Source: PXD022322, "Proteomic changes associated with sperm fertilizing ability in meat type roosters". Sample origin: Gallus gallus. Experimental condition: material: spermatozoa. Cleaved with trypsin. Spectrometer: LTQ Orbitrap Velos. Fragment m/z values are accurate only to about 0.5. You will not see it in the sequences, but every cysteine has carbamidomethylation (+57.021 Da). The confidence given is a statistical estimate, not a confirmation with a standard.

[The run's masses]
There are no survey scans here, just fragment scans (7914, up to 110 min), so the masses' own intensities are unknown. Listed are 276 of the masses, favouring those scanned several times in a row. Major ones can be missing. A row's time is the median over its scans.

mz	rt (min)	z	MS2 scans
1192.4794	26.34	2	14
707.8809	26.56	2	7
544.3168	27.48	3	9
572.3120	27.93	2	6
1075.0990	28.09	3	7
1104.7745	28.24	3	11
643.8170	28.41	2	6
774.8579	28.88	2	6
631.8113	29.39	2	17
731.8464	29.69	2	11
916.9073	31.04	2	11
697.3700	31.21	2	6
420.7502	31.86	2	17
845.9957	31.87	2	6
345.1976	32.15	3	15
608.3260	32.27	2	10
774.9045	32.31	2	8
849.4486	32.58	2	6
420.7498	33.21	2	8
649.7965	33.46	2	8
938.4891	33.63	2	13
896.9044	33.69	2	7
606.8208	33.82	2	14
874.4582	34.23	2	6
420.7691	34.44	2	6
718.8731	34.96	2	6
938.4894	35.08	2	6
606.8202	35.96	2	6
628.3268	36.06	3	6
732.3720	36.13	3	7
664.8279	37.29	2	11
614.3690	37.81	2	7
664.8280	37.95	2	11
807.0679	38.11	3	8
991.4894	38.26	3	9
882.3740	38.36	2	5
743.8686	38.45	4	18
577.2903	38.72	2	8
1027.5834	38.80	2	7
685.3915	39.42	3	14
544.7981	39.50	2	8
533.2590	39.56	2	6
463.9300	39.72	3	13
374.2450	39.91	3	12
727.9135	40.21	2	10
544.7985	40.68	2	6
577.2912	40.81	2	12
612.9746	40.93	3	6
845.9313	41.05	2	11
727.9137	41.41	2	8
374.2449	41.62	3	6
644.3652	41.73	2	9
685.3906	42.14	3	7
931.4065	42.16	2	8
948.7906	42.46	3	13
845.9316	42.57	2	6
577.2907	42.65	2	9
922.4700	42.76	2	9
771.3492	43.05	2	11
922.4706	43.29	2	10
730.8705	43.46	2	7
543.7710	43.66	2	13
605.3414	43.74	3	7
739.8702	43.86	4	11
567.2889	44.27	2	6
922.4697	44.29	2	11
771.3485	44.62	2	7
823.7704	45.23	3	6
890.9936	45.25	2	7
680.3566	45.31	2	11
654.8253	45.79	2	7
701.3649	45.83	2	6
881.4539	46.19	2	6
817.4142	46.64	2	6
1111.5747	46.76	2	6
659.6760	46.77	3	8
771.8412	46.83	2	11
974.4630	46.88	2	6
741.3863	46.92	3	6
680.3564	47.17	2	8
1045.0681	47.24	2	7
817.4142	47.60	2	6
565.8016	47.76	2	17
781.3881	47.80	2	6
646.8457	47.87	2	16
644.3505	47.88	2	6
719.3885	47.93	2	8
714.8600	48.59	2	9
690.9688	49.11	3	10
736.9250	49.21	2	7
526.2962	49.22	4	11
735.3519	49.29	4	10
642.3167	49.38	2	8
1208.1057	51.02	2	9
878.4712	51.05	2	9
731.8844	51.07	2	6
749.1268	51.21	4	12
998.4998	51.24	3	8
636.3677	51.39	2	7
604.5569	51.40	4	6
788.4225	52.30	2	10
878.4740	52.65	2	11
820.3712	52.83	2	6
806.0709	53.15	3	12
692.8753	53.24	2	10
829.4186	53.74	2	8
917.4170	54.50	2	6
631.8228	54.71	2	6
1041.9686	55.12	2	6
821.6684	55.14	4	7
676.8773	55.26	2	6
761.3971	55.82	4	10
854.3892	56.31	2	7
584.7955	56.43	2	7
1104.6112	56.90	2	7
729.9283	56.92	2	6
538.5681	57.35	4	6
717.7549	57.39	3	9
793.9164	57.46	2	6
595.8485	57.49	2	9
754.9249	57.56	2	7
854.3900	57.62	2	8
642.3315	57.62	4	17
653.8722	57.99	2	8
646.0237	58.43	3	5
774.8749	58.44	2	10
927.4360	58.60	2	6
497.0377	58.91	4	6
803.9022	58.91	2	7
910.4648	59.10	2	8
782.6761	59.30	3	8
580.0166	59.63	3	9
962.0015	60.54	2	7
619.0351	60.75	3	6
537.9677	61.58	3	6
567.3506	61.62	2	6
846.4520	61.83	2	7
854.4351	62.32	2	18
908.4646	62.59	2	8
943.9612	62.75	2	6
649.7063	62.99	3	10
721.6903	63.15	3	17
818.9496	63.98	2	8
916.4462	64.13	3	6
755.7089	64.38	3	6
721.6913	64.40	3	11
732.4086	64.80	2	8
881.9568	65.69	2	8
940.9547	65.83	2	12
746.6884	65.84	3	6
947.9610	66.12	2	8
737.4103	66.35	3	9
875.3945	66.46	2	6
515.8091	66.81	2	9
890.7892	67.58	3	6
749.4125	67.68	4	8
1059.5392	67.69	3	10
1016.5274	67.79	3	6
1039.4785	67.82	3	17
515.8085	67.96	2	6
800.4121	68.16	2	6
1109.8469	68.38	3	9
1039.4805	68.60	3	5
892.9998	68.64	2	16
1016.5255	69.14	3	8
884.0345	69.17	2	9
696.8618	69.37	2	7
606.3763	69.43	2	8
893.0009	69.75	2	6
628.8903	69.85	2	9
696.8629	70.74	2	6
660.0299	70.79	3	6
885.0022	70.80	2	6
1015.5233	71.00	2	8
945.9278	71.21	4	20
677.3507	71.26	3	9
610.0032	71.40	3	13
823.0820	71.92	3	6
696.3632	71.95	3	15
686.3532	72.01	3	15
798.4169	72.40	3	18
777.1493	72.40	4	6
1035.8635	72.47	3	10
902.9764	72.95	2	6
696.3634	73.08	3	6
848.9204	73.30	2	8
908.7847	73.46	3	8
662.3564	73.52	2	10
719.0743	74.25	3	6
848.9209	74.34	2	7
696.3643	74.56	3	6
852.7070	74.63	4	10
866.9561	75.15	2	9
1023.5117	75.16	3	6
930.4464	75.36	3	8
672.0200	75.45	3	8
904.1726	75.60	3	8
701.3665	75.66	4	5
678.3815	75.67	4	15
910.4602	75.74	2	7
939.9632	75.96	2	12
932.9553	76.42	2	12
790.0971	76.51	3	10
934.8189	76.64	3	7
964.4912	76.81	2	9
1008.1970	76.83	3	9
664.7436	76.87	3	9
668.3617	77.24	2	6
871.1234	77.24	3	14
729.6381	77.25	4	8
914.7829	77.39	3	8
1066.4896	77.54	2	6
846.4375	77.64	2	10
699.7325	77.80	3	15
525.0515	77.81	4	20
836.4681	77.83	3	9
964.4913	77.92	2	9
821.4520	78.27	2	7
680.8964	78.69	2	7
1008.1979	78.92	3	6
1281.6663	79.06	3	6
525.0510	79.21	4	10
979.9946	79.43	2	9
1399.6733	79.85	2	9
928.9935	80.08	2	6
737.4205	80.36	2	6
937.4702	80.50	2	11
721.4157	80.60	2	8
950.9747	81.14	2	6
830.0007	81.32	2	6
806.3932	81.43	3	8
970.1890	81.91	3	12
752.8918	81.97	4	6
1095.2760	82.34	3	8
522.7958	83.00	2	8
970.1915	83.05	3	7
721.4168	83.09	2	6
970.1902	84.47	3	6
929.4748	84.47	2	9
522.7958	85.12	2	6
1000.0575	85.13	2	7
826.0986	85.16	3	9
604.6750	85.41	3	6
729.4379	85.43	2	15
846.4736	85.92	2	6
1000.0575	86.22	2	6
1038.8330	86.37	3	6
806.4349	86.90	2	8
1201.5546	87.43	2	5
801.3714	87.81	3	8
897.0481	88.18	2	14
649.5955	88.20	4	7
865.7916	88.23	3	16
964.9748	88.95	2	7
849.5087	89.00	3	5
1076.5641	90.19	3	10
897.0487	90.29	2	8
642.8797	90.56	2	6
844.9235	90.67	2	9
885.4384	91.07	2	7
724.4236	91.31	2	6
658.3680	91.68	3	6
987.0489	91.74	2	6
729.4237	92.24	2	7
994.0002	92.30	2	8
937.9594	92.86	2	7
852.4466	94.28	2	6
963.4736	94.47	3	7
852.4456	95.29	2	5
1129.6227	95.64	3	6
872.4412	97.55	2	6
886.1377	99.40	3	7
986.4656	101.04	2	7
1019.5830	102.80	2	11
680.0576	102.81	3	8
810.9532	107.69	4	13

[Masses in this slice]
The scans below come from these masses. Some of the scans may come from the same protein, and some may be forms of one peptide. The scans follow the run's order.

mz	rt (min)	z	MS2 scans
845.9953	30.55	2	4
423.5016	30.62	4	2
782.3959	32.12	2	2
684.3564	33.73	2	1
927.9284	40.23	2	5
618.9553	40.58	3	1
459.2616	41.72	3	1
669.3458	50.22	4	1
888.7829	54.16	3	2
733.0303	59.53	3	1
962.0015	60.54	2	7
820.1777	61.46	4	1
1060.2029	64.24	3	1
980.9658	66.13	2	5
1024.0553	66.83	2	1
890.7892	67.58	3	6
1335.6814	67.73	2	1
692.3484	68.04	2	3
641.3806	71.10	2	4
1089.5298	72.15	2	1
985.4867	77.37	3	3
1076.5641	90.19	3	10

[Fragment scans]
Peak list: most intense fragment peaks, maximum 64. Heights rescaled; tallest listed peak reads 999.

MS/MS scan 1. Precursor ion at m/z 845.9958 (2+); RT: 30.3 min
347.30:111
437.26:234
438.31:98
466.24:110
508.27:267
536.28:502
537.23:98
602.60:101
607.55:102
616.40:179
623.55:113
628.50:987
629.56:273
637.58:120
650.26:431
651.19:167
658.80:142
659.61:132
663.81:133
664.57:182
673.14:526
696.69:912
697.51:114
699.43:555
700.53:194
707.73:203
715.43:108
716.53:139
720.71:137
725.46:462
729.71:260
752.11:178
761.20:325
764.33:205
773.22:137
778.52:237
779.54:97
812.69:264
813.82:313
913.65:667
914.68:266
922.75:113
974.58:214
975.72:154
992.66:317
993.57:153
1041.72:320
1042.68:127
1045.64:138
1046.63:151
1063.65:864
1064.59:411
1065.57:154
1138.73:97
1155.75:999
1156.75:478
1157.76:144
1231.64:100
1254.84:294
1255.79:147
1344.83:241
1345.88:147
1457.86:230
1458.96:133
Rank 1: AVEHVNKTIAPALISK
Est. probability: 99%
Protein: Alpha-enolase (ENO1, P51913)
Peaks accounted for:
mz,ion
347.30,y3
628.50,y6
699.43,y7
812.69,y8
913.65,y9
1041.72,y10
1155.75,y11
1254.84,y12
696.69,y13^2
761.20,y14^2
437.26,b4
536.28,b5
650.26,b6
778.52,b7
992.66,b9
1063.65,b10
1231.64,b12
616.40,b12^2
1344.83,b13
673.14,b13^2
1457.86,b14
1138.73,y11-17
974.58,b9-18
1045.64,b10-18
1046.63,b10-17
508.27,a5
537.23,b5 isotope
629.56,y6 isotope
651.19,b6 isotope
700.53,y7 isotope
779.54,b7 isotope
914.68,y9 isotope
975.72,b9-18 isotope
993.57,b9 isotope
1042.68,y10 isotope
1064.59,b10 isotope
1156.75,y11 isotope
1255.79,y12 isotope
1345.88,b13 isotope
1458.96,b14 isotope

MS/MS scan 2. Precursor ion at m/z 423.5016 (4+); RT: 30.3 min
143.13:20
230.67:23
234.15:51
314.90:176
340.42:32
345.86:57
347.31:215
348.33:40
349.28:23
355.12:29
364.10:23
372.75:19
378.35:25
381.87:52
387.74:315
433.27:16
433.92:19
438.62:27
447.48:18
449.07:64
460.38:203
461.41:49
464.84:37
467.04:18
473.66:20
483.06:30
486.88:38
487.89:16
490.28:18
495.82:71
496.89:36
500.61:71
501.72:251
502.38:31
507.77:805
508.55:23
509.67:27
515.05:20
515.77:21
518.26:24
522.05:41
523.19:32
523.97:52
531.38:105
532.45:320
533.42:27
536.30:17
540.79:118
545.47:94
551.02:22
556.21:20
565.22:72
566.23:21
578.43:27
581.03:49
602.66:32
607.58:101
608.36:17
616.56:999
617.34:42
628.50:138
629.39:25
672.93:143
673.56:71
The same neutral mass as scan 1, at another charge and at about the same time. Shared peaks include that scan's b12^2, b13^2, y3 and y6.
Rank 1: AVEHVNKTIAPALISK
Est. probability: 99%
Protein: Alpha-enolase (ENO1, P51913)
Peaks accounted for:
mz,ion
234.15,y2
347.31,y3
460.38,y4
531.38,y5
628.50,y6
314.90,y6^2
578.43,y11^2
507.77,y14^3
540.79,y15^3
532.45,b10^2
387.74,b11^3
616.56,b12^2
672.93,b13^2
607.58,b12-18^2
461.41,y4 isotope
629.39,y6 isotope

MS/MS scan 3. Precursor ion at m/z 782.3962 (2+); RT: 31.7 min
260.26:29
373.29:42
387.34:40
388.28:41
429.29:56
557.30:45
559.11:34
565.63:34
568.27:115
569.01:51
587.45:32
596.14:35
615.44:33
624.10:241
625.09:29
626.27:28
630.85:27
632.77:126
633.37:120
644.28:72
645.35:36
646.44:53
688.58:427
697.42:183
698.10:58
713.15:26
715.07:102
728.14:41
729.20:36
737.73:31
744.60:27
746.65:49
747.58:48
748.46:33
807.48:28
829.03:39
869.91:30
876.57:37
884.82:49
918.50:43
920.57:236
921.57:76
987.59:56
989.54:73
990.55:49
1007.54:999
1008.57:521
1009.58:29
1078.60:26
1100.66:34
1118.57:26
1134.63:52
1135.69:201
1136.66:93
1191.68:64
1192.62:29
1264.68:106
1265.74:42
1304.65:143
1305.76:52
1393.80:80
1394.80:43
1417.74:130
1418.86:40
Rank 1: AVEEKSCNCLLLK
Est. probability: 99%
Protein: Alpha-enolase (ENO1, P51913)
Peaks accounted for:
mz,ion
260.26,y2
373.29,y3
646.44,y5
920.57,y7
1007.54,y8
1135.69,y9
568.27,y9^2
1264.68,y10
632.77,y10^2
1393.80,y11
697.42,y11^2
429.29,b4
557.30,b5
918.50,b8
1078.60,b9
1191.68,b10
1304.65,b11
1417.74,b12
989.54,y8-18
1118.57,y9-17
624.10,y10-18^2
688.58,y11-18^2
921.57,y7 isotope
1008.57,y8 isotope
1136.66,y9 isotope
1192.62,b10 isotope
1265.74,y10 isotope
1305.76,b11 isotope
1394.80,y11 isotope
1418.86,b12 isotope

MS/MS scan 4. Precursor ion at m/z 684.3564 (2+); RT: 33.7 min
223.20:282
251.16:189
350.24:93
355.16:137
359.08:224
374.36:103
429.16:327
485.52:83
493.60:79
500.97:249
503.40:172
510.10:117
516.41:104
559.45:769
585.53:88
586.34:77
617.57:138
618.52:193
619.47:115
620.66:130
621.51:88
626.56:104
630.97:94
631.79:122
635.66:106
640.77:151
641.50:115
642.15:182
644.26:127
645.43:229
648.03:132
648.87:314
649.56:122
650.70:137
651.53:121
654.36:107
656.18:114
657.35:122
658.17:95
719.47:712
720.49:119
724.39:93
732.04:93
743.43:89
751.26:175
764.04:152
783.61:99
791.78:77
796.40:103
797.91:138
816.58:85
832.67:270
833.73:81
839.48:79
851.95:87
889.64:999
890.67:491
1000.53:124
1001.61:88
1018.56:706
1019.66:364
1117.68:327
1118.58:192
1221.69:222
Rank 1: SYVEGLTDEKVK
Est. probability: 99%
Protein: Phosphodiesterase (PDE10A, A0A8V0XJS2)
Peaks accounted for:
mz,ion
374.36,y3
503.40,y4
618.52,y5
719.47,y6
832.67,y7
889.64,y8
1018.56,y9
510.10,y9^2
1117.68,y10
559.45,y10^2
251.16,b2
350.24,b3
1221.69,b11
223.20,a2
720.49,y6 isotope
833.73,y7 isotope
890.67,y8 isotope
1019.66,y9 isotope
1118.58,y10 isotope

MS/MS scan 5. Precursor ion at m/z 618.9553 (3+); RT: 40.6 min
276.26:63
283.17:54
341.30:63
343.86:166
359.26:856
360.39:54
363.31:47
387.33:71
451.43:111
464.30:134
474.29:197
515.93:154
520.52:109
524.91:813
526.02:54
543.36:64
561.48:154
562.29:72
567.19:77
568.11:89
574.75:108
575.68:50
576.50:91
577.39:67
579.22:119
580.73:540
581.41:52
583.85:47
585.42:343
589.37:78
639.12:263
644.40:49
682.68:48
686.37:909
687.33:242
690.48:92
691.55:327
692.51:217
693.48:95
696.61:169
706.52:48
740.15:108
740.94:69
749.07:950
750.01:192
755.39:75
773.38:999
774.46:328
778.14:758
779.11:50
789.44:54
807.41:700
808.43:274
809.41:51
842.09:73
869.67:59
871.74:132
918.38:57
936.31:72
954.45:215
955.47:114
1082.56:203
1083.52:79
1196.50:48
Rank 1: DGKYDLDFKSPDDPSR
Est. probability: 99%
Protein: Alpha-enolase (ENO1, P51913) (or a close relative)
Peaks accounted for:
mz,ion
359.26,y3
474.29,y4
589.37,y5
686.37,y6
343.86,y6^2
773.38,y7
387.33,y7^2
451.43,y8^2
524.91,y9^2
639.12,y11^2
696.61,y12^2
778.14,y13^2
842.09,y14^2
580.73,y15^3
464.30,b4
579.22,b5
807.41,b7
954.45,b8
1082.56,b9
585.42,b10^2
691.55,b12^2
749.07,b13^2
341.30,y3-18
755.39,y7-18
515.93,y9-18^2
283.17,b3-18
789.44,b7-18
576.50,b10-18^2
360.39,y3 isotope
687.33,y6 isotope
774.46,y7 isotope
808.43,b7 isotope
955.47,b8 isotope
1083.52,b9 isotope

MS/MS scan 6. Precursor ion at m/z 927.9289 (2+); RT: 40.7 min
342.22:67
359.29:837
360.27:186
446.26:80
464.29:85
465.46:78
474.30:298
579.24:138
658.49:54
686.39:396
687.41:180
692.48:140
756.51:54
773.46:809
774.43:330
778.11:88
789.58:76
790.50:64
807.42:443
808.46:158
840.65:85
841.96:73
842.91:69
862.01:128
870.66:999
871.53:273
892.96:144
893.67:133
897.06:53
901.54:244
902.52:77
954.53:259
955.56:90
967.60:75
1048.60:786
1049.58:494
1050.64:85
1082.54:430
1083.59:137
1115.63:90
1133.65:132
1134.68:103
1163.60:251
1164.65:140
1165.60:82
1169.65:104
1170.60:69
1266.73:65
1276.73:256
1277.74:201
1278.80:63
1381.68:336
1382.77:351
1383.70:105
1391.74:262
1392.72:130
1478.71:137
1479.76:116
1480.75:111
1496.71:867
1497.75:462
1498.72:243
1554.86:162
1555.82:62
The same neutral mass as scan 5, in a different charge state and at about the same time. The peaks in common include scan 5's b8, b9, y3, y4, y6, y7, y13^2 and y14^2.
Rank 1: DGKYDLDFKSPDDPSR
Est. probability: 99%
Protein: Alpha-enolase (ENO1, P51913) (or a close relative)
Peaks accounted for:
mz,ion
359.29,y3
474.30,y4
686.39,y6
773.46,y7
901.54,y8
1048.60,y9
1163.60,y10
1276.73,y11
1391.74,y12
1554.86,y13
778.11,y13^2
841.96,y14^2
870.66,y15^2
464.29,b4
579.24,b5
692.48,b6
807.42,b7
954.53,b8
1082.54,b9
1169.65,b10
1266.73,b11
1381.68,b12
1496.71,b13
342.22,y3-17
756.51,y7-17
446.26,b4-18
789.58,b7-18
1478.71,b13-18
360.27,y3 isotope
687.41,y6 isotope
774.43,y7 isotope
808.46,b7 isotope
902.52,y8 isotope
955.56,b8 isotope
1049.58,y9 isotope
1083.59,b9 isotope
1164.65,y10 isotope
1170.60,b10 isotope
1277.74,y11 isotope
1382.77,b12 isotope
1392.72,y12 isotope
1479.76,b13-18 isotope
1497.75,b13 isotope
1555.82,y13 isotope

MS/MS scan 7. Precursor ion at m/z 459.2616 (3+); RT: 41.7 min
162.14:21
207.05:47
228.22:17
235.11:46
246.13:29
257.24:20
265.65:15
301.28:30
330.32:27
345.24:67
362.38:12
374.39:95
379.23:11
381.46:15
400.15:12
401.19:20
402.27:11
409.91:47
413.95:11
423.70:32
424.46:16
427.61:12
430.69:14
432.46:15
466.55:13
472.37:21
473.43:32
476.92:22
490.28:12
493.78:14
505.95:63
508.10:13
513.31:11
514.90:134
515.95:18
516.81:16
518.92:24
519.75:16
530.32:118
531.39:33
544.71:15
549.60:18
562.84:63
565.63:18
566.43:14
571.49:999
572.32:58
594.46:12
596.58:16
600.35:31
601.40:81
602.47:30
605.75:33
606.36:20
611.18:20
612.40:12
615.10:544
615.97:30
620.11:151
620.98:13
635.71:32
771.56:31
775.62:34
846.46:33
Rank 1: FSIEKGIAGQVAR
Est. probability: 99%
Protein: Phosphodiesterase (PDE10A, A0A8V0XJS2)
Peaks accounted for:
mz,ion
246.13,y2
345.24,y3
473.43,y4
530.32,y5
301.28,y6^2
771.56,y8
514.90,y10^2
571.49,y11^2
615.10,y12^2
235.11,b2
775.62,b7
846.46,b8
423.70,b8^2
330.32,b3-18
601.40,y6 or b12^2
531.39,y5 isotope

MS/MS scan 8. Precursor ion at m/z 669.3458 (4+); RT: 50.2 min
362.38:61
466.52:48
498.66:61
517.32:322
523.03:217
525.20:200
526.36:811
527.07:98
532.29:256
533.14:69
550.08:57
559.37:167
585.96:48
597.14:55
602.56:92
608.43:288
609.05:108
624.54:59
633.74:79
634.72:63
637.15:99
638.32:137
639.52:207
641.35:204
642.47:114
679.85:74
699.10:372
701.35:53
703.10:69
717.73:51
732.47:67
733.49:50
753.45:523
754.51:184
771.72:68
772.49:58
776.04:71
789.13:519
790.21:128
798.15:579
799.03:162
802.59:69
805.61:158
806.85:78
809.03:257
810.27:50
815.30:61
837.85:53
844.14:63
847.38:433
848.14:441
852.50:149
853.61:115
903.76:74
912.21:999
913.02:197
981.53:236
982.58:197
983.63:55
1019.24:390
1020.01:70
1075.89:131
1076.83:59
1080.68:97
Rank 1: IHAREIFDSRGNPTVEVDLYTNK
Est. probability: 99%
Protein: Alpha-enolase (ENO1, P51913)
Peaks accounted for:
mz,ion
362.38,y3
525.20,y4
638.32,y5
753.45,y6
852.50,y7
981.53,y8
1080.68,y9
809.03,y21^3
699.10,b12^2
798.15,b14^2
912.21,b16^2
608.43,b16^3
1019.24,b18^2
1075.89,b19^2
805.61,b21^3
789.13,b14-18^2
847.38,b15^2 or y15^2
754.51,y6 isotope

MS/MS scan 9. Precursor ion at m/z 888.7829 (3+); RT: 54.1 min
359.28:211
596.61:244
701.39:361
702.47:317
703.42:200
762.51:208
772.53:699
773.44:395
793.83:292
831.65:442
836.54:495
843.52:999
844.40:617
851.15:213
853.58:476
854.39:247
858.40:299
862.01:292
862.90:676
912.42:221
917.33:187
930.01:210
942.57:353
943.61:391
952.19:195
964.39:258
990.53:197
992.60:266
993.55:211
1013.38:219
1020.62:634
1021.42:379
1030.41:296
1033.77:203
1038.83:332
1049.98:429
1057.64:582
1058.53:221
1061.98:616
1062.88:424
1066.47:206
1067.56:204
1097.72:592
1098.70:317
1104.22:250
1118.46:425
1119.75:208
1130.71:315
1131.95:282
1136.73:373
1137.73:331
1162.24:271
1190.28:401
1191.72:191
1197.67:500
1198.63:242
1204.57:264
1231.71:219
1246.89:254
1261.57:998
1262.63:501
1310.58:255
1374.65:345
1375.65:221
Rank 1: TAIGKAGYSDKVVIGM[Oxidation]DVAASEFYR
Est. probability: 99%
Protein: Alpha-enolase (ENO1, P51913)
Peaks accounted for:
mz,ion
701.39,y5
772.53,y6
843.52,y7
942.57,y8
1057.64,y9
1204.57,y10
1261.57,y11
1374.65,y12
851.15,y15^2
952.19,y17^2
1033.77,y18^2
1061.98,y19^2
1097.72,y20^2
1190.28,y22^2
793.83,y22^3
1246.89,y23^2
762.51,b8
964.39,b10
1191.72,b12
596.61,b12^2
862.01,b17^2
831.65,y23^3 or b9-18
773.44,y6 isotope
844.40,y7 isotope
1058.53,y9 isotope
1262.63,y11 isotope
1375.65,y12 isotope

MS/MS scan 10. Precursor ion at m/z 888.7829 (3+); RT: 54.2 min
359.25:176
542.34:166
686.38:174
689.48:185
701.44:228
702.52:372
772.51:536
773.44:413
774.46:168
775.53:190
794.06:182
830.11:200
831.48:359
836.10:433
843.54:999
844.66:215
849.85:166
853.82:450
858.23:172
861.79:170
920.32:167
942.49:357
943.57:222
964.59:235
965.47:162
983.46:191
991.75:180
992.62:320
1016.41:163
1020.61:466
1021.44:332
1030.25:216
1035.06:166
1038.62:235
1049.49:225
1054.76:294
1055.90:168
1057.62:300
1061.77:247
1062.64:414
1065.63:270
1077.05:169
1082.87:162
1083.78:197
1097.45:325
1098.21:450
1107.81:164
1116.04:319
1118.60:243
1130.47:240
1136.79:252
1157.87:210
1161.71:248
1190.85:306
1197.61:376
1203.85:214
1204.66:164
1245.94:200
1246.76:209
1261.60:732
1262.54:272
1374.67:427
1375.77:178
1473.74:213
The same precursor as scan 9 and at about the same time. Recurring here: that scan's y7, y8, y9, y11, y12, y20^2, y22^3 and y23^2.
Rank 1: TAIGKAGYSDKVVIGM[Oxidation]DVAASEFYR
Est. probability: 99%
Protein: Alpha-enolase (ENO1, P51913)
Peaks accounted for:
mz,ion
701.44,y5
772.51,y6
843.54,y7
942.49,y8
1057.62,y9
1261.60,y11
1374.67,y12
1473.74,y13
689.48,y18^3
1097.45,y20^2
1161.71,y21^2
794.06,y22^3
1246.76,y23^2
542.34,b6
964.59,b10
702.52,b14^2
1245.94,b24^2
844.66,y7 isotope
943.57,y8 isotope
965.47,b10 isotope
1262.54,y11 isotope
1375.77,y12 isotope

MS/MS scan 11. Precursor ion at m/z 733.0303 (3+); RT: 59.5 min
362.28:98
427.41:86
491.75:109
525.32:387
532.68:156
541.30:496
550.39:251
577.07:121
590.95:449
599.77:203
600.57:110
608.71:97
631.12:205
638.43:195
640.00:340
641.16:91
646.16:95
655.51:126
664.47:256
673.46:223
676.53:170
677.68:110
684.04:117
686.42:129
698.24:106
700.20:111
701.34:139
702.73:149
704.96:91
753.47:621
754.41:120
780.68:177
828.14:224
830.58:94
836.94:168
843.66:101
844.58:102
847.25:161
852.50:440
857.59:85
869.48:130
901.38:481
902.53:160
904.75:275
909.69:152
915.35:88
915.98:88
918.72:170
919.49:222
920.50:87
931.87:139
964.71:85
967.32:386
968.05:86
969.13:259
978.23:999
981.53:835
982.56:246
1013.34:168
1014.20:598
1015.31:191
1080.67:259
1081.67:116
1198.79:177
Compared with scan 8, this peptide measures about 477.29 Da lighter. Recurring here: scan 8's y3, y4, y5, y6, y7, y8 and y9. Shifted by that mass, divided by the ion's charge: scan 8's b16^2 to 673.46 (b12^2 here), b18^2 to 780.68 (b14^2 here), b19^2 to 836.94 (b15^2 here).
Rank 1: EIFDSRGNPTVEVDLYTNK
Est. probability: 99%
Protein: Alpha-enolase (ENO1, P51913)
Peaks accounted for:
mz,ion
362.28,y3
525.32,y4
638.43,y5
753.47,y6
852.50,y7
981.53,y8
1080.67,y9
640.00,y11^2
847.25,y15^2
904.75,y16^2
978.23,y17^2
919.49,b8
673.46,b12^2
780.68,b14^2
836.94,b15^2
918.72,b16^2
901.38,b8-18
664.47,b12-18^2
828.14,b15-18^2
909.69,b16-18^2
969.13,b17^2 or y17-18^2
754.41,y6 isotope
902.53,b8-18 isotope
920.50,b8 isotope
982.56,y8 isotope
1081.67,y9 isotope

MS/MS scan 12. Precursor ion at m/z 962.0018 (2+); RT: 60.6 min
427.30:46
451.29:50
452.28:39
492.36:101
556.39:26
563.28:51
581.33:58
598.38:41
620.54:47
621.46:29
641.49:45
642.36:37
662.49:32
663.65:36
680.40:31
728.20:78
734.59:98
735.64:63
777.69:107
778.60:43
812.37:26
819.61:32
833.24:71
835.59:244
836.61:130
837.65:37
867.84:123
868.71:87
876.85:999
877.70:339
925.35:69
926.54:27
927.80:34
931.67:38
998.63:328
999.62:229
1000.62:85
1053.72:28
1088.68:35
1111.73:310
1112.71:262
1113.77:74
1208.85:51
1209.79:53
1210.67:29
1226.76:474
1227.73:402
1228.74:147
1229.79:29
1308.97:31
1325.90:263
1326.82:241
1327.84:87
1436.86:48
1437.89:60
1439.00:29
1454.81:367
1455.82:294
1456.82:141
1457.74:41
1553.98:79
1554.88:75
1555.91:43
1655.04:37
Rank 1: GNPTVEVDLYTNKGLFR
Est. probability: 99%
Protein: Alpha-enolase (ENO1, P51913)
Peaks accounted for:
mz,ion
492.36,y4
620.54,y5
734.59,y6
835.59,y7
998.63,y8
1111.73,y9
556.39,y9^2
1226.76,y10
1325.90,y11
663.65,y11^2
1454.81,y12
728.20,y12^2
1553.98,y13
777.69,y13^2
1655.04,y14
876.85,y15^2
598.38,b6
812.37,b8
1088.68,b10
1208.85,y10-18
1209.79,y10-17
1436.86,y12-18
1437.89,y12-17
867.84,y15-18^2
451.29,b5-18
581.33,b6-17
680.40,b7-17
836.61,y7 isotope
999.62,y8 isotope
1112.71,y9 isotope
1210.67,y10-17 isotope
1227.73,y10 isotope
1326.82,y11 isotope
1439.00,y12-17 isotope
1455.82,y12 isotope
1554.88,y13 isotope

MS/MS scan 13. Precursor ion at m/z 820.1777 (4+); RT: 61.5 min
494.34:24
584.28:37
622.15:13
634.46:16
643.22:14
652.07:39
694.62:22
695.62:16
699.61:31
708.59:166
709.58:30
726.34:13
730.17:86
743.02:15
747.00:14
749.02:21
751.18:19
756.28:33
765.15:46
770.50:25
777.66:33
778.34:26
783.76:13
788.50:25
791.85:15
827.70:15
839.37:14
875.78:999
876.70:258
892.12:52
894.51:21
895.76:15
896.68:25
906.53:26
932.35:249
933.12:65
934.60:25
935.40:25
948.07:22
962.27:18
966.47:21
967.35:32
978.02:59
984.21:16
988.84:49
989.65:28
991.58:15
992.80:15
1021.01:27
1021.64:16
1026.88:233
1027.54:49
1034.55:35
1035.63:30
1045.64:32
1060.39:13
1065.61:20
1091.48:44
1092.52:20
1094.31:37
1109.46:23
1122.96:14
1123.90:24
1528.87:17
Rank 1: VTFEKEGDQGPNIIPSDITFVVQEKPHPR
Est. probability: 99%
Protein: DnaJ homolog subfamily B member 13 (DNAJB13, E1C599)
Peaks accounted for:
mz,ion
875.78,y15^2
932.35,y16^2
988.84,y17^2
1045.64,y18^2
1094.31,y19^2
730.17,y19^3
1026.88,y27^3
906.53,b8
1034.55,b9
1091.48,b10
708.59,b13^2
765.15,b14^2
1092.52,b10 isotope

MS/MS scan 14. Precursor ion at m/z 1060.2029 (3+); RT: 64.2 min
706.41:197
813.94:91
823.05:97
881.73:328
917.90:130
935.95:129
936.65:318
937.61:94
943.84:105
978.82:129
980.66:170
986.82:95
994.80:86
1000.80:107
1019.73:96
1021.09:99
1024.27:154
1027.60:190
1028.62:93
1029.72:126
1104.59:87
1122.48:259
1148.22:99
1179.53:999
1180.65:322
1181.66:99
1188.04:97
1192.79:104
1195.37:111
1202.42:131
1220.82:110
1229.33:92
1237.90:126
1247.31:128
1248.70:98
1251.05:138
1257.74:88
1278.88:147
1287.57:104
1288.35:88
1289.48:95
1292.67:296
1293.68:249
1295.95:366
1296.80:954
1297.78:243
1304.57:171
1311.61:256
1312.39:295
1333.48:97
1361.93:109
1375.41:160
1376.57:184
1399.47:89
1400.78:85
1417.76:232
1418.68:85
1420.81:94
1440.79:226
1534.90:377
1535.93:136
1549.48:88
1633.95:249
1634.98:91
Rank 1: AVEEKSCNCLLLKVNQIGSVTESLQACK
Est. probability: 99%
Protein: Alpha-enolase (ENO1, P51913)
Peaks accounted for:
mz,ion
706.41,y6
936.65,y8
1179.53,y11
1292.67,y12
1420.81,y13
1534.90,y14
1633.95,y15
881.73,y16^2
994.80,y18^2
1188.04,y21^2
1311.61,y23^2
1304.57,b11
1417.76,b12
823.05,b14^2
1000.80,b17^2
1104.59,y10-18
1287.57,b11-17
1122.48,y10 or b20^2
937.61,y8 isotope
1180.65,y11 isotope
1293.68,y12 isotope
1418.68,b12 isotope
1535.93,y14 isotope
1634.98,y15 isotope

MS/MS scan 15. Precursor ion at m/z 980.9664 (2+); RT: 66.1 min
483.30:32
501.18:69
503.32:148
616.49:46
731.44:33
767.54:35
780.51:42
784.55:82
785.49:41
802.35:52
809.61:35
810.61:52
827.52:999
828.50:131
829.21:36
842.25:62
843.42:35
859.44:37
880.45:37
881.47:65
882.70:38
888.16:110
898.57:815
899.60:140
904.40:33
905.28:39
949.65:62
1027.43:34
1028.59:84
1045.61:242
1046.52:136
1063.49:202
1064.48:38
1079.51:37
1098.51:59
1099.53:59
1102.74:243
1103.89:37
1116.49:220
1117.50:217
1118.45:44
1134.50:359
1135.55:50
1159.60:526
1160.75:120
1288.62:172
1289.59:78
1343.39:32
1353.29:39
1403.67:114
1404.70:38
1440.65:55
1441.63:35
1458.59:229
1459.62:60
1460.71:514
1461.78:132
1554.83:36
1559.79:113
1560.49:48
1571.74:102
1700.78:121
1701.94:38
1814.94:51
Rank 1: DATNVGDEGGFAPNILENK
Est. probability: 99%
Protein: Alpha-enolase (ENO1, P51913)
Peaks accounted for:
mz,ion
503.32,y4
616.49,y5
827.52,y7
898.57,y8
1045.61,y9
1102.74,y10
1159.60,y11
1288.62,y12
1403.67,y13
1460.71,y14
1559.79,y15
780.51,y15^2
888.16,y17^2
501.18,b5
802.35,b8
859.44,b9
1063.49,b11
1134.50,b12
1458.59,b15
1571.74,b16
1700.78,b17
1814.94,b18
809.61,y7-18
880.45,y8-18
881.47,y8-17
1028.59,y9-17
483.30,b5-18
842.25,b9-17
1116.49,b12-18
1440.65,b15-18
1554.83,b16-17
828.50,y7 isotope
843.42,b9-17 isotope
899.60,y8 isotope
1046.52,y9 isotope
1064.48,b11 isotope
1103.89,y10 isotope
1135.55,b12 isotope
1160.75,y11 isotope
1289.59,y12 isotope
1404.70,y13 isotope
1459.62,b15 isotope
1461.78,y14 isotope
1701.94,b17 isotope

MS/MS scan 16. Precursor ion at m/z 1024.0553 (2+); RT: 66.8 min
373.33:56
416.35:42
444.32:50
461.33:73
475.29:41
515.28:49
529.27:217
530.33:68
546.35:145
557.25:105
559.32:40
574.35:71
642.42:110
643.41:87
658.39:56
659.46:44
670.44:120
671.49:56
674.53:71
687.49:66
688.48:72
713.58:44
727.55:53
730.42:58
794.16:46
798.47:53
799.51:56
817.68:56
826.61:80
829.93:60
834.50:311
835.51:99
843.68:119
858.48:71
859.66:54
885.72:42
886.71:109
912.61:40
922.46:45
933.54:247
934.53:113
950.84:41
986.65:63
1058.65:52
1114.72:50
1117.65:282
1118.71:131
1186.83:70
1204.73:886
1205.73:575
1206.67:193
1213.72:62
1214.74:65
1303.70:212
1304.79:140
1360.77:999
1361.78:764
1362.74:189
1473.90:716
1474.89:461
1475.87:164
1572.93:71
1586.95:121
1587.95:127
Rank 1: FGANAILGVSLAVCKAGAAEK
Est. probability: 99%
Protein: Alpha-enolase (ENO1, P51913) (or a close relative)
Peaks accounted for:
mz,ion
475.29,y5
546.35,y6
674.53,y7
834.50,y8
933.54,y9
1117.65,y11
559.32,y11^2
1204.73,y12
1303.70,y13
1360.77,y14
1473.90,y15
1586.95,y16
794.16,y16^2
461.33,b5
574.35,b6
687.49,b7
843.68,b9
1114.72,b12
1213.72,b13
1572.93,b16
529.27,y6-17
986.65,y10-18
1186.83,y12-18
373.33,b4-17
444.32,b5-17
557.25,b6-17
670.44,b7-17
727.55,b8-17
826.61,b9-17
912.61,b10-18
886.71,y18^2 or b19^2
530.33,y6-17 isotope
671.49,b7-17 isotope
835.51,y8 isotope
934.53,y9 isotope
1118.71,y11 isotope
1205.73,y12 isotope
1304.79,y13 isotope
1361.78,y14 isotope
1474.89,y15 isotope
1587.95,y16 isotope

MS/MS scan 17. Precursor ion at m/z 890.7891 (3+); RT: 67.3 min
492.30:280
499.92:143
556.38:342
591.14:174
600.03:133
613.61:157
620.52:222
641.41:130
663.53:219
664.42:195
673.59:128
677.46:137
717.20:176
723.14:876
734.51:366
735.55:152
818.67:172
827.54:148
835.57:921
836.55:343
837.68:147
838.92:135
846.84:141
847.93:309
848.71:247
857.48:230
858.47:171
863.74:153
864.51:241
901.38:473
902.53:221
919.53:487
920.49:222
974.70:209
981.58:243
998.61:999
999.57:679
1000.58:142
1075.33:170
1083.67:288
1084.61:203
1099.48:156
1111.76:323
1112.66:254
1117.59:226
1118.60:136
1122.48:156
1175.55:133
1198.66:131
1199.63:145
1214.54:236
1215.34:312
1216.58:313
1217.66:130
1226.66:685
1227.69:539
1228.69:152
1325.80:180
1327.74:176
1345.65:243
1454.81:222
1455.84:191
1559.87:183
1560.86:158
Against scan 11, the neutral mass is about 473.28 Da heavier. Recurring here: that scan's b8 and b12^2. Moved by the same mass: scan 11's y3 to 835.57 (y7 here), y4 to 998.61 (y8 here), y5 to 1111.76 (y9 here), y6 to 1226.66 (y10 here), y7 to 1325.80 (y11 here).
Rank 1: EIFDSRGNPTVEVDLYTNKGLFR
Est. probability: 99%
Protein: Alpha-enolase (ENO1, P51913)
Peaks accounted for:
mz,ion
492.30,y4
620.52,y5
734.51,y6
835.57,y7
998.61,y8
1111.76,y9
556.38,y9^2
1226.66,y10
1325.80,y11
663.53,y11^2
1454.81,y12
1083.67,y19^2
1214.54,y21^2
847.93,y22^3
919.53,b8
1117.59,b10
1216.58,b11
1345.65,b12
673.59,b12^2
723.14,b13^2
1559.87,b14
981.58,y8-17
901.38,b8-18
1099.48,b10-18
1198.66,b11-18
1199.63,b11-17
600.03,b11-18^2
1327.74,b12-18
499.92,y8^2 or b9-18^2
735.55,y6 isotope
836.55,y7 isotope
902.53,b8-18 isotope
920.49,b8 isotope
999.57,y8 isotope
1112.66,y9 isotope
1217.66,b11 isotope
1227.69,y10 isotope
1455.84,y12 isotope
1560.86,b14 isotope

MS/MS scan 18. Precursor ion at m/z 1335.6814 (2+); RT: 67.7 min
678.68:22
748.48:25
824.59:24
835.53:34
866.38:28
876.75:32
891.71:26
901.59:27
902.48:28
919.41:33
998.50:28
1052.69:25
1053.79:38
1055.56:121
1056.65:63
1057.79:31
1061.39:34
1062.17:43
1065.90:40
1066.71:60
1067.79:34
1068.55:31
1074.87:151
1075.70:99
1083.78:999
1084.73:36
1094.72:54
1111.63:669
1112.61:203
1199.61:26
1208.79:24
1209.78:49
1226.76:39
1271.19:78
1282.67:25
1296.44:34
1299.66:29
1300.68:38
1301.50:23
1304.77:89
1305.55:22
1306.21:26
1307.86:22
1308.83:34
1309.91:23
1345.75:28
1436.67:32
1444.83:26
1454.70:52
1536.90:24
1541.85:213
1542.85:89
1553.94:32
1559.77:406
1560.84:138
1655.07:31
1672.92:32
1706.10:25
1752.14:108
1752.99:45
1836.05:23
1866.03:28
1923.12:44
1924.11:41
The same neutral mass as scan 17, in a different charge state and at about the same time. Recurring here: that scan's b8, b12, b14, y7, y9, y10, y12 and y19^2.
Rank 1: EIFDSRGNPTVEVDLYTNKGLFR
Est. probability: 99%
Protein: Alpha-enolase (ENO1, P51913)
Peaks accounted for:
mz,ion
835.53,y7
1111.63,y9
1226.76,y10
1454.70,y12
1553.94,y13
1752.14,y15
876.75,y15^2
1866.03,y16
1923.12,y17
1083.78,y19^2
1271.19,y22^2
748.48,b6
919.41,b8
1345.75,b12
1444.83,b13
1559.77,b14
1672.92,b15
1836.05,b16
1094.72,y9-17
1208.79,y10-18
1209.78,y10-17
1307.86,y11-18
1308.83,y11-17
1436.67,y12-18
1536.90,y13-17
1074.87,y19-18^2
901.59,b8-18
902.48,b8-17
1199.61,b11-17
1541.85,b14-18
1112.61,y9 isotope
1309.91,y11-17 isotope
1560.84,b14 isotope
1752.99,y15 isotope
1924.11,y17 isotope

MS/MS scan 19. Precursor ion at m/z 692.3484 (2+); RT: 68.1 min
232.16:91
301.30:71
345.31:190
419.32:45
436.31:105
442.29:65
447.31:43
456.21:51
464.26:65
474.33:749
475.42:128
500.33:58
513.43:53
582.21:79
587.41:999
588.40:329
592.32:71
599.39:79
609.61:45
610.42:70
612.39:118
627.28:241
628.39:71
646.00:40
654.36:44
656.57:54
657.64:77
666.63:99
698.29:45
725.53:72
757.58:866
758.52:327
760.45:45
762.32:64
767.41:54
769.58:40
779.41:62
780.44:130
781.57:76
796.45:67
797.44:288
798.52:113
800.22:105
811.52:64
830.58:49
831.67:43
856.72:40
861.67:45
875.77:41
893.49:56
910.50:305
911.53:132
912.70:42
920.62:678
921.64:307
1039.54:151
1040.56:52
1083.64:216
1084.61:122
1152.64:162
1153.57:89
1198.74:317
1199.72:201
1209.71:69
Rank 1: GQDYYAVLELGR
Est. probability: 99%
Protein: DnaJ homolog subfamily B member 13 (DNAJB13, E1C599)
Peaks accounted for:
mz,ion
232.16,y2
345.31,y3
474.33,y4
587.41,y5
757.58,y7
920.62,y8
1083.64,y9
1198.74,y10
301.30,b3
464.26,b4
627.28,b5
698.29,b6
797.44,b7
910.50,b8
1039.54,b9
1152.64,b10
1209.71,b11
447.31,b4-17
610.42,b5-17
779.41,b7-18
780.44,b7-17
893.49,b8-17
436.31,a4
599.39,a5
475.42,y4 isotope
588.40,y5 isotope
628.39,b5 isotope
758.52,y7 isotope
781.57,b7-17 isotope
798.52,b7 isotope
911.53,b8 isotope
921.64,y8 isotope
1040.56,b9 isotope
1084.61,y9 isotope
1153.57,b10 isotope
1199.72,y10 isotope

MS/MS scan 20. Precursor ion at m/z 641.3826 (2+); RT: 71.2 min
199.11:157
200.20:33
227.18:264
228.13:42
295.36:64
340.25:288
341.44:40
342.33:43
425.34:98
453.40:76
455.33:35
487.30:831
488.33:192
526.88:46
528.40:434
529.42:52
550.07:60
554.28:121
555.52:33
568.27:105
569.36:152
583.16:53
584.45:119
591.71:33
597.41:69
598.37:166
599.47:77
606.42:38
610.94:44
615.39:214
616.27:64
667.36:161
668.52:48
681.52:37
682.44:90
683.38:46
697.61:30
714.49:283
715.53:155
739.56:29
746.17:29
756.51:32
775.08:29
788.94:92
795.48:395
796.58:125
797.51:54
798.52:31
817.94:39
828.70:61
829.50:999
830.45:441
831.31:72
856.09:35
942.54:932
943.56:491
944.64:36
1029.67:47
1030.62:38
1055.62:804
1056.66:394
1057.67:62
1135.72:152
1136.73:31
Rank 1: ILIIDVQPGWK
Est. probability: 99%
Protein: DnaJ homolog subfamily B member 13 (DNAJB13, E1C599)
Peaks accounted for:
mz,ion
487.30,y4
615.39,y5
714.49,y6
829.50,y7
942.54,y8
1055.62,y9
528.40,y9^2
227.18,b2
340.25,b3
453.40,b4
568.27,b5
667.36,b6
795.48,b7
1135.72,b10
598.37,y5-17
199.11,a2
425.34,a4
488.33,y4 isotope
599.47,y5-17 isotope
616.27,y5 isotope
668.52,b6 isotope
715.53,y6 isotope
796.58,b7 isotope
830.45,y7 isotope
943.56,y8 isotope
1056.66,y9 isotope
1136.73,b10 isotope

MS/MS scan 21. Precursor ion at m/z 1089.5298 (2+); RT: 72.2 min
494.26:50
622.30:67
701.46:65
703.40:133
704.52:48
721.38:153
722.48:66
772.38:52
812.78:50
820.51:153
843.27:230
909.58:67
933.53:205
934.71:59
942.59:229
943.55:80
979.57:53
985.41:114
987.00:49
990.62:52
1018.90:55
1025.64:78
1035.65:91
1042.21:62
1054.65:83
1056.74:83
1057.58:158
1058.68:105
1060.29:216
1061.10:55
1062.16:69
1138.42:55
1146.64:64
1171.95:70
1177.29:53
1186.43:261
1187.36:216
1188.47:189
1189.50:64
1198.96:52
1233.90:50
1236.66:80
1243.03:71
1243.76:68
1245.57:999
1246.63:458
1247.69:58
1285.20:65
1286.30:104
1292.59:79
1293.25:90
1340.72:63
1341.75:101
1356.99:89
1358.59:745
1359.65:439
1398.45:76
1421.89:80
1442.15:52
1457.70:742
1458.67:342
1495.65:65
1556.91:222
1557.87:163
Against scan 9, the neutral mass is about 486.28 Da lighter. Recurring here: that scan's y5, y6, y8 and y9.
Rank 1: AGYSDKVVIGMDVAASEFYR
Est. probability: 99%
Protein: Alpha-enolase (ENO1, P51913)
Peaks accounted for:
mz,ion
701.46,y5
772.38,y6
942.59,y8
1057.58,y9
1245.57,y11
1358.59,y12
1457.70,y13
1556.91,y14
1025.64,y18^2
494.26,b5
622.30,b6
721.38,b7
820.51,b8
933.53,b9
990.62,b10
1236.66,b12
1340.72,y12-18
1341.75,y12-17
703.40,b7-18
843.27,y7 or y15^2
722.48,b7 isotope
934.71,b9 isotope
943.55,y8 isotope
1058.68,y9 isotope
1246.63,y11 isotope
1359.65,y12 isotope
1458.67,y13 isotope
1557.87,y14 isotope

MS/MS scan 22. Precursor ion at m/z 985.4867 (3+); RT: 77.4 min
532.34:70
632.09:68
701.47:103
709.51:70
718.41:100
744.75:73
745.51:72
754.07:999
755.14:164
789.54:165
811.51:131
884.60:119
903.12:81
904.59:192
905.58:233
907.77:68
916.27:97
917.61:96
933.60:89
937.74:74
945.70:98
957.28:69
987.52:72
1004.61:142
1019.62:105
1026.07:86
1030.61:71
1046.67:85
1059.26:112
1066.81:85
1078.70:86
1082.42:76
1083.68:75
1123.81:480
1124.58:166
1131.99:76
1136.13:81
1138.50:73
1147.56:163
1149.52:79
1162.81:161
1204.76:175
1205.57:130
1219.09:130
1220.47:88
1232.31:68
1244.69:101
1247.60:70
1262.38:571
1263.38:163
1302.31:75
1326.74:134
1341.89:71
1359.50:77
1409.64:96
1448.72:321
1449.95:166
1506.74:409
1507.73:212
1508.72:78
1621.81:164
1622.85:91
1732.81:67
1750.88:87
Rank 1: GFVKNYPVVSIEDPFDQDDWAAWKK
Est. probability: 99%
Protein: Alpha-enolase (ENO1, P51913)
Peaks accounted for:
mz,ion
532.34,y4
789.54,y6
904.59,y7
1019.62,y8
1147.56,y9
632.09,y10^2
1409.64,y11
1506.74,y12
754.07,y12^2
1621.81,y13
811.51,y13^2
1750.88,y14
1123.81,y19^2
1262.38,y21^2
884.60,y22^3
917.61,y23^3
709.51,b6
905.58,b8
1004.61,b9
1204.76,b11
1448.72,b13
1083.68,b19^2
1247.60,b22^2
1244.69,y10-18
1732.81,y14-18
987.52,b9-17
1205.57,b11 isotope
1507.73,y12 isotope
1622.85,y13 isotope

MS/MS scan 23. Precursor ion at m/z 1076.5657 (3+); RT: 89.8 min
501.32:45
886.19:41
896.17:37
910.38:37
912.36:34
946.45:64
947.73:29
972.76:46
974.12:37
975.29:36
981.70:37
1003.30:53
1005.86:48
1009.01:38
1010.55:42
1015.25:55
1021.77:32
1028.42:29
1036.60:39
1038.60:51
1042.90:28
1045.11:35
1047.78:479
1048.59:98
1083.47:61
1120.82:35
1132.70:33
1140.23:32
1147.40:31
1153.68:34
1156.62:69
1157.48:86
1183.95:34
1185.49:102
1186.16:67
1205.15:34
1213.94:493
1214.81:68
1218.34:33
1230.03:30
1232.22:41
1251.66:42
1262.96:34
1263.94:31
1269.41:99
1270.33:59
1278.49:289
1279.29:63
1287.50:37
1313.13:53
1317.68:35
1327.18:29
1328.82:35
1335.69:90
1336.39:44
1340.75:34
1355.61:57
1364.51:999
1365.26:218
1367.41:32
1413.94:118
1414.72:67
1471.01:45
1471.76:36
Rank 1: DATNVGDEGGFAPNILENKEALELLKTAIGK
Est. probability: 90%
Protein: Alpha-enolase (ENO1, P51913)
Peaks accounted for:
mz,ion
1047.78,y19^2
1185.49,y22^2
1213.94,y23^2
1278.49,y24^2
1335.69,y25^2
1364.51,y26^2
1471.01,y28^2
501.32,b5
1036.60,b20^2
1269.41,y24-18^2
1413.94,y13 or y27^2

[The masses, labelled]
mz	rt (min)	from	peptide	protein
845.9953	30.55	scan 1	AVEHVNKTIAPALISK	ENO1
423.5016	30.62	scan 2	AVEHVNKTIAPALISK	ENO1
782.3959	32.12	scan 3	AVEEKSCNCLLLK	ENO1
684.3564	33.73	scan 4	SYVEGLTDEKVK	PDE10A
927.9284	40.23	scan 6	DGKYDLDFKSPDDPSR	ENO1 (or a close relative)
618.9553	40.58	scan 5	DGKYDLDFKSPDDPSR	ENO1 (or a close relative)
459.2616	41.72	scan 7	FSIEKGIAGQVAR	PDE10A
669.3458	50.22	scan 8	IHAREIFDSRGNPTVEVDLYTNK	ENO1
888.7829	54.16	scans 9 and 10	TAIGKAGYSDKVVIGM[Oxidation]DVAASEFYR	ENO1
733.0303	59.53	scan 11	EIFDSRGNPTVEVDLYTNK	ENO1
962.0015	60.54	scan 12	GNPTVEVDLYTNKGLFR	ENO1
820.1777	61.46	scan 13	VTFEKEGDQGPNIIPSDITFVVQEKPHPR	DNAJB13
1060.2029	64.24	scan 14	AVEEKSCNCLLLKVNQIGSVTESLQACK	ENO1
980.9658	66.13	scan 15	DATNVGDEGGFAPNILENK	ENO1
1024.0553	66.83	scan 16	FGANAILGVSLAVCKAGAAEK	ENO1 (or a close relative)
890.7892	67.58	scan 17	EIFDSRGNPTVEVDLYTNKGLFR	ENO1
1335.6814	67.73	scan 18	EIFDSRGNPTVEVDLYTNKGLFR	ENO1
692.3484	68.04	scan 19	GQDYYAVLELGR	DNAJB13
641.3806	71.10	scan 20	ILIIDVQPGWK	DNAJB13
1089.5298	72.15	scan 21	AGYSDKVVIGMDVAASEFYR	ENO1
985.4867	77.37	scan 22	GFVKNYPVVSIEDPFDQDDWAAWKK	ENO1
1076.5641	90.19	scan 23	DATNVGDEGGFAPNILENKEALELLKTAIGK	ENO1

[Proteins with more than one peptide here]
- Scans 1, 2, 3, 5, 6, 8, 9, 10, 11, 12, 14, 15, 16, 17, 18, 21, 22 and 23: 14 peptides of Alpha-enolase (ENO1, P51913). These scans cover residues 6-32, 65-80, 106-126, 203-269, 282-306 and 331-358 of its 434 residues. 2 of the peptides could also come from a close relative.
- Scans 4 and 7: 2 peptides of Phosphodiesterase (PDE10A, A0A8V0XJS2). These scans cover residues 7-18 and 322-334 of its 782 residues.
- Scans 13, 19 and 20: 3 peptides of DnaJ homolog subfamily B member 13 (DNAJB13, E1C599). These scans cover residues 2-13, 179-189 and 194-222 of its 316 residues.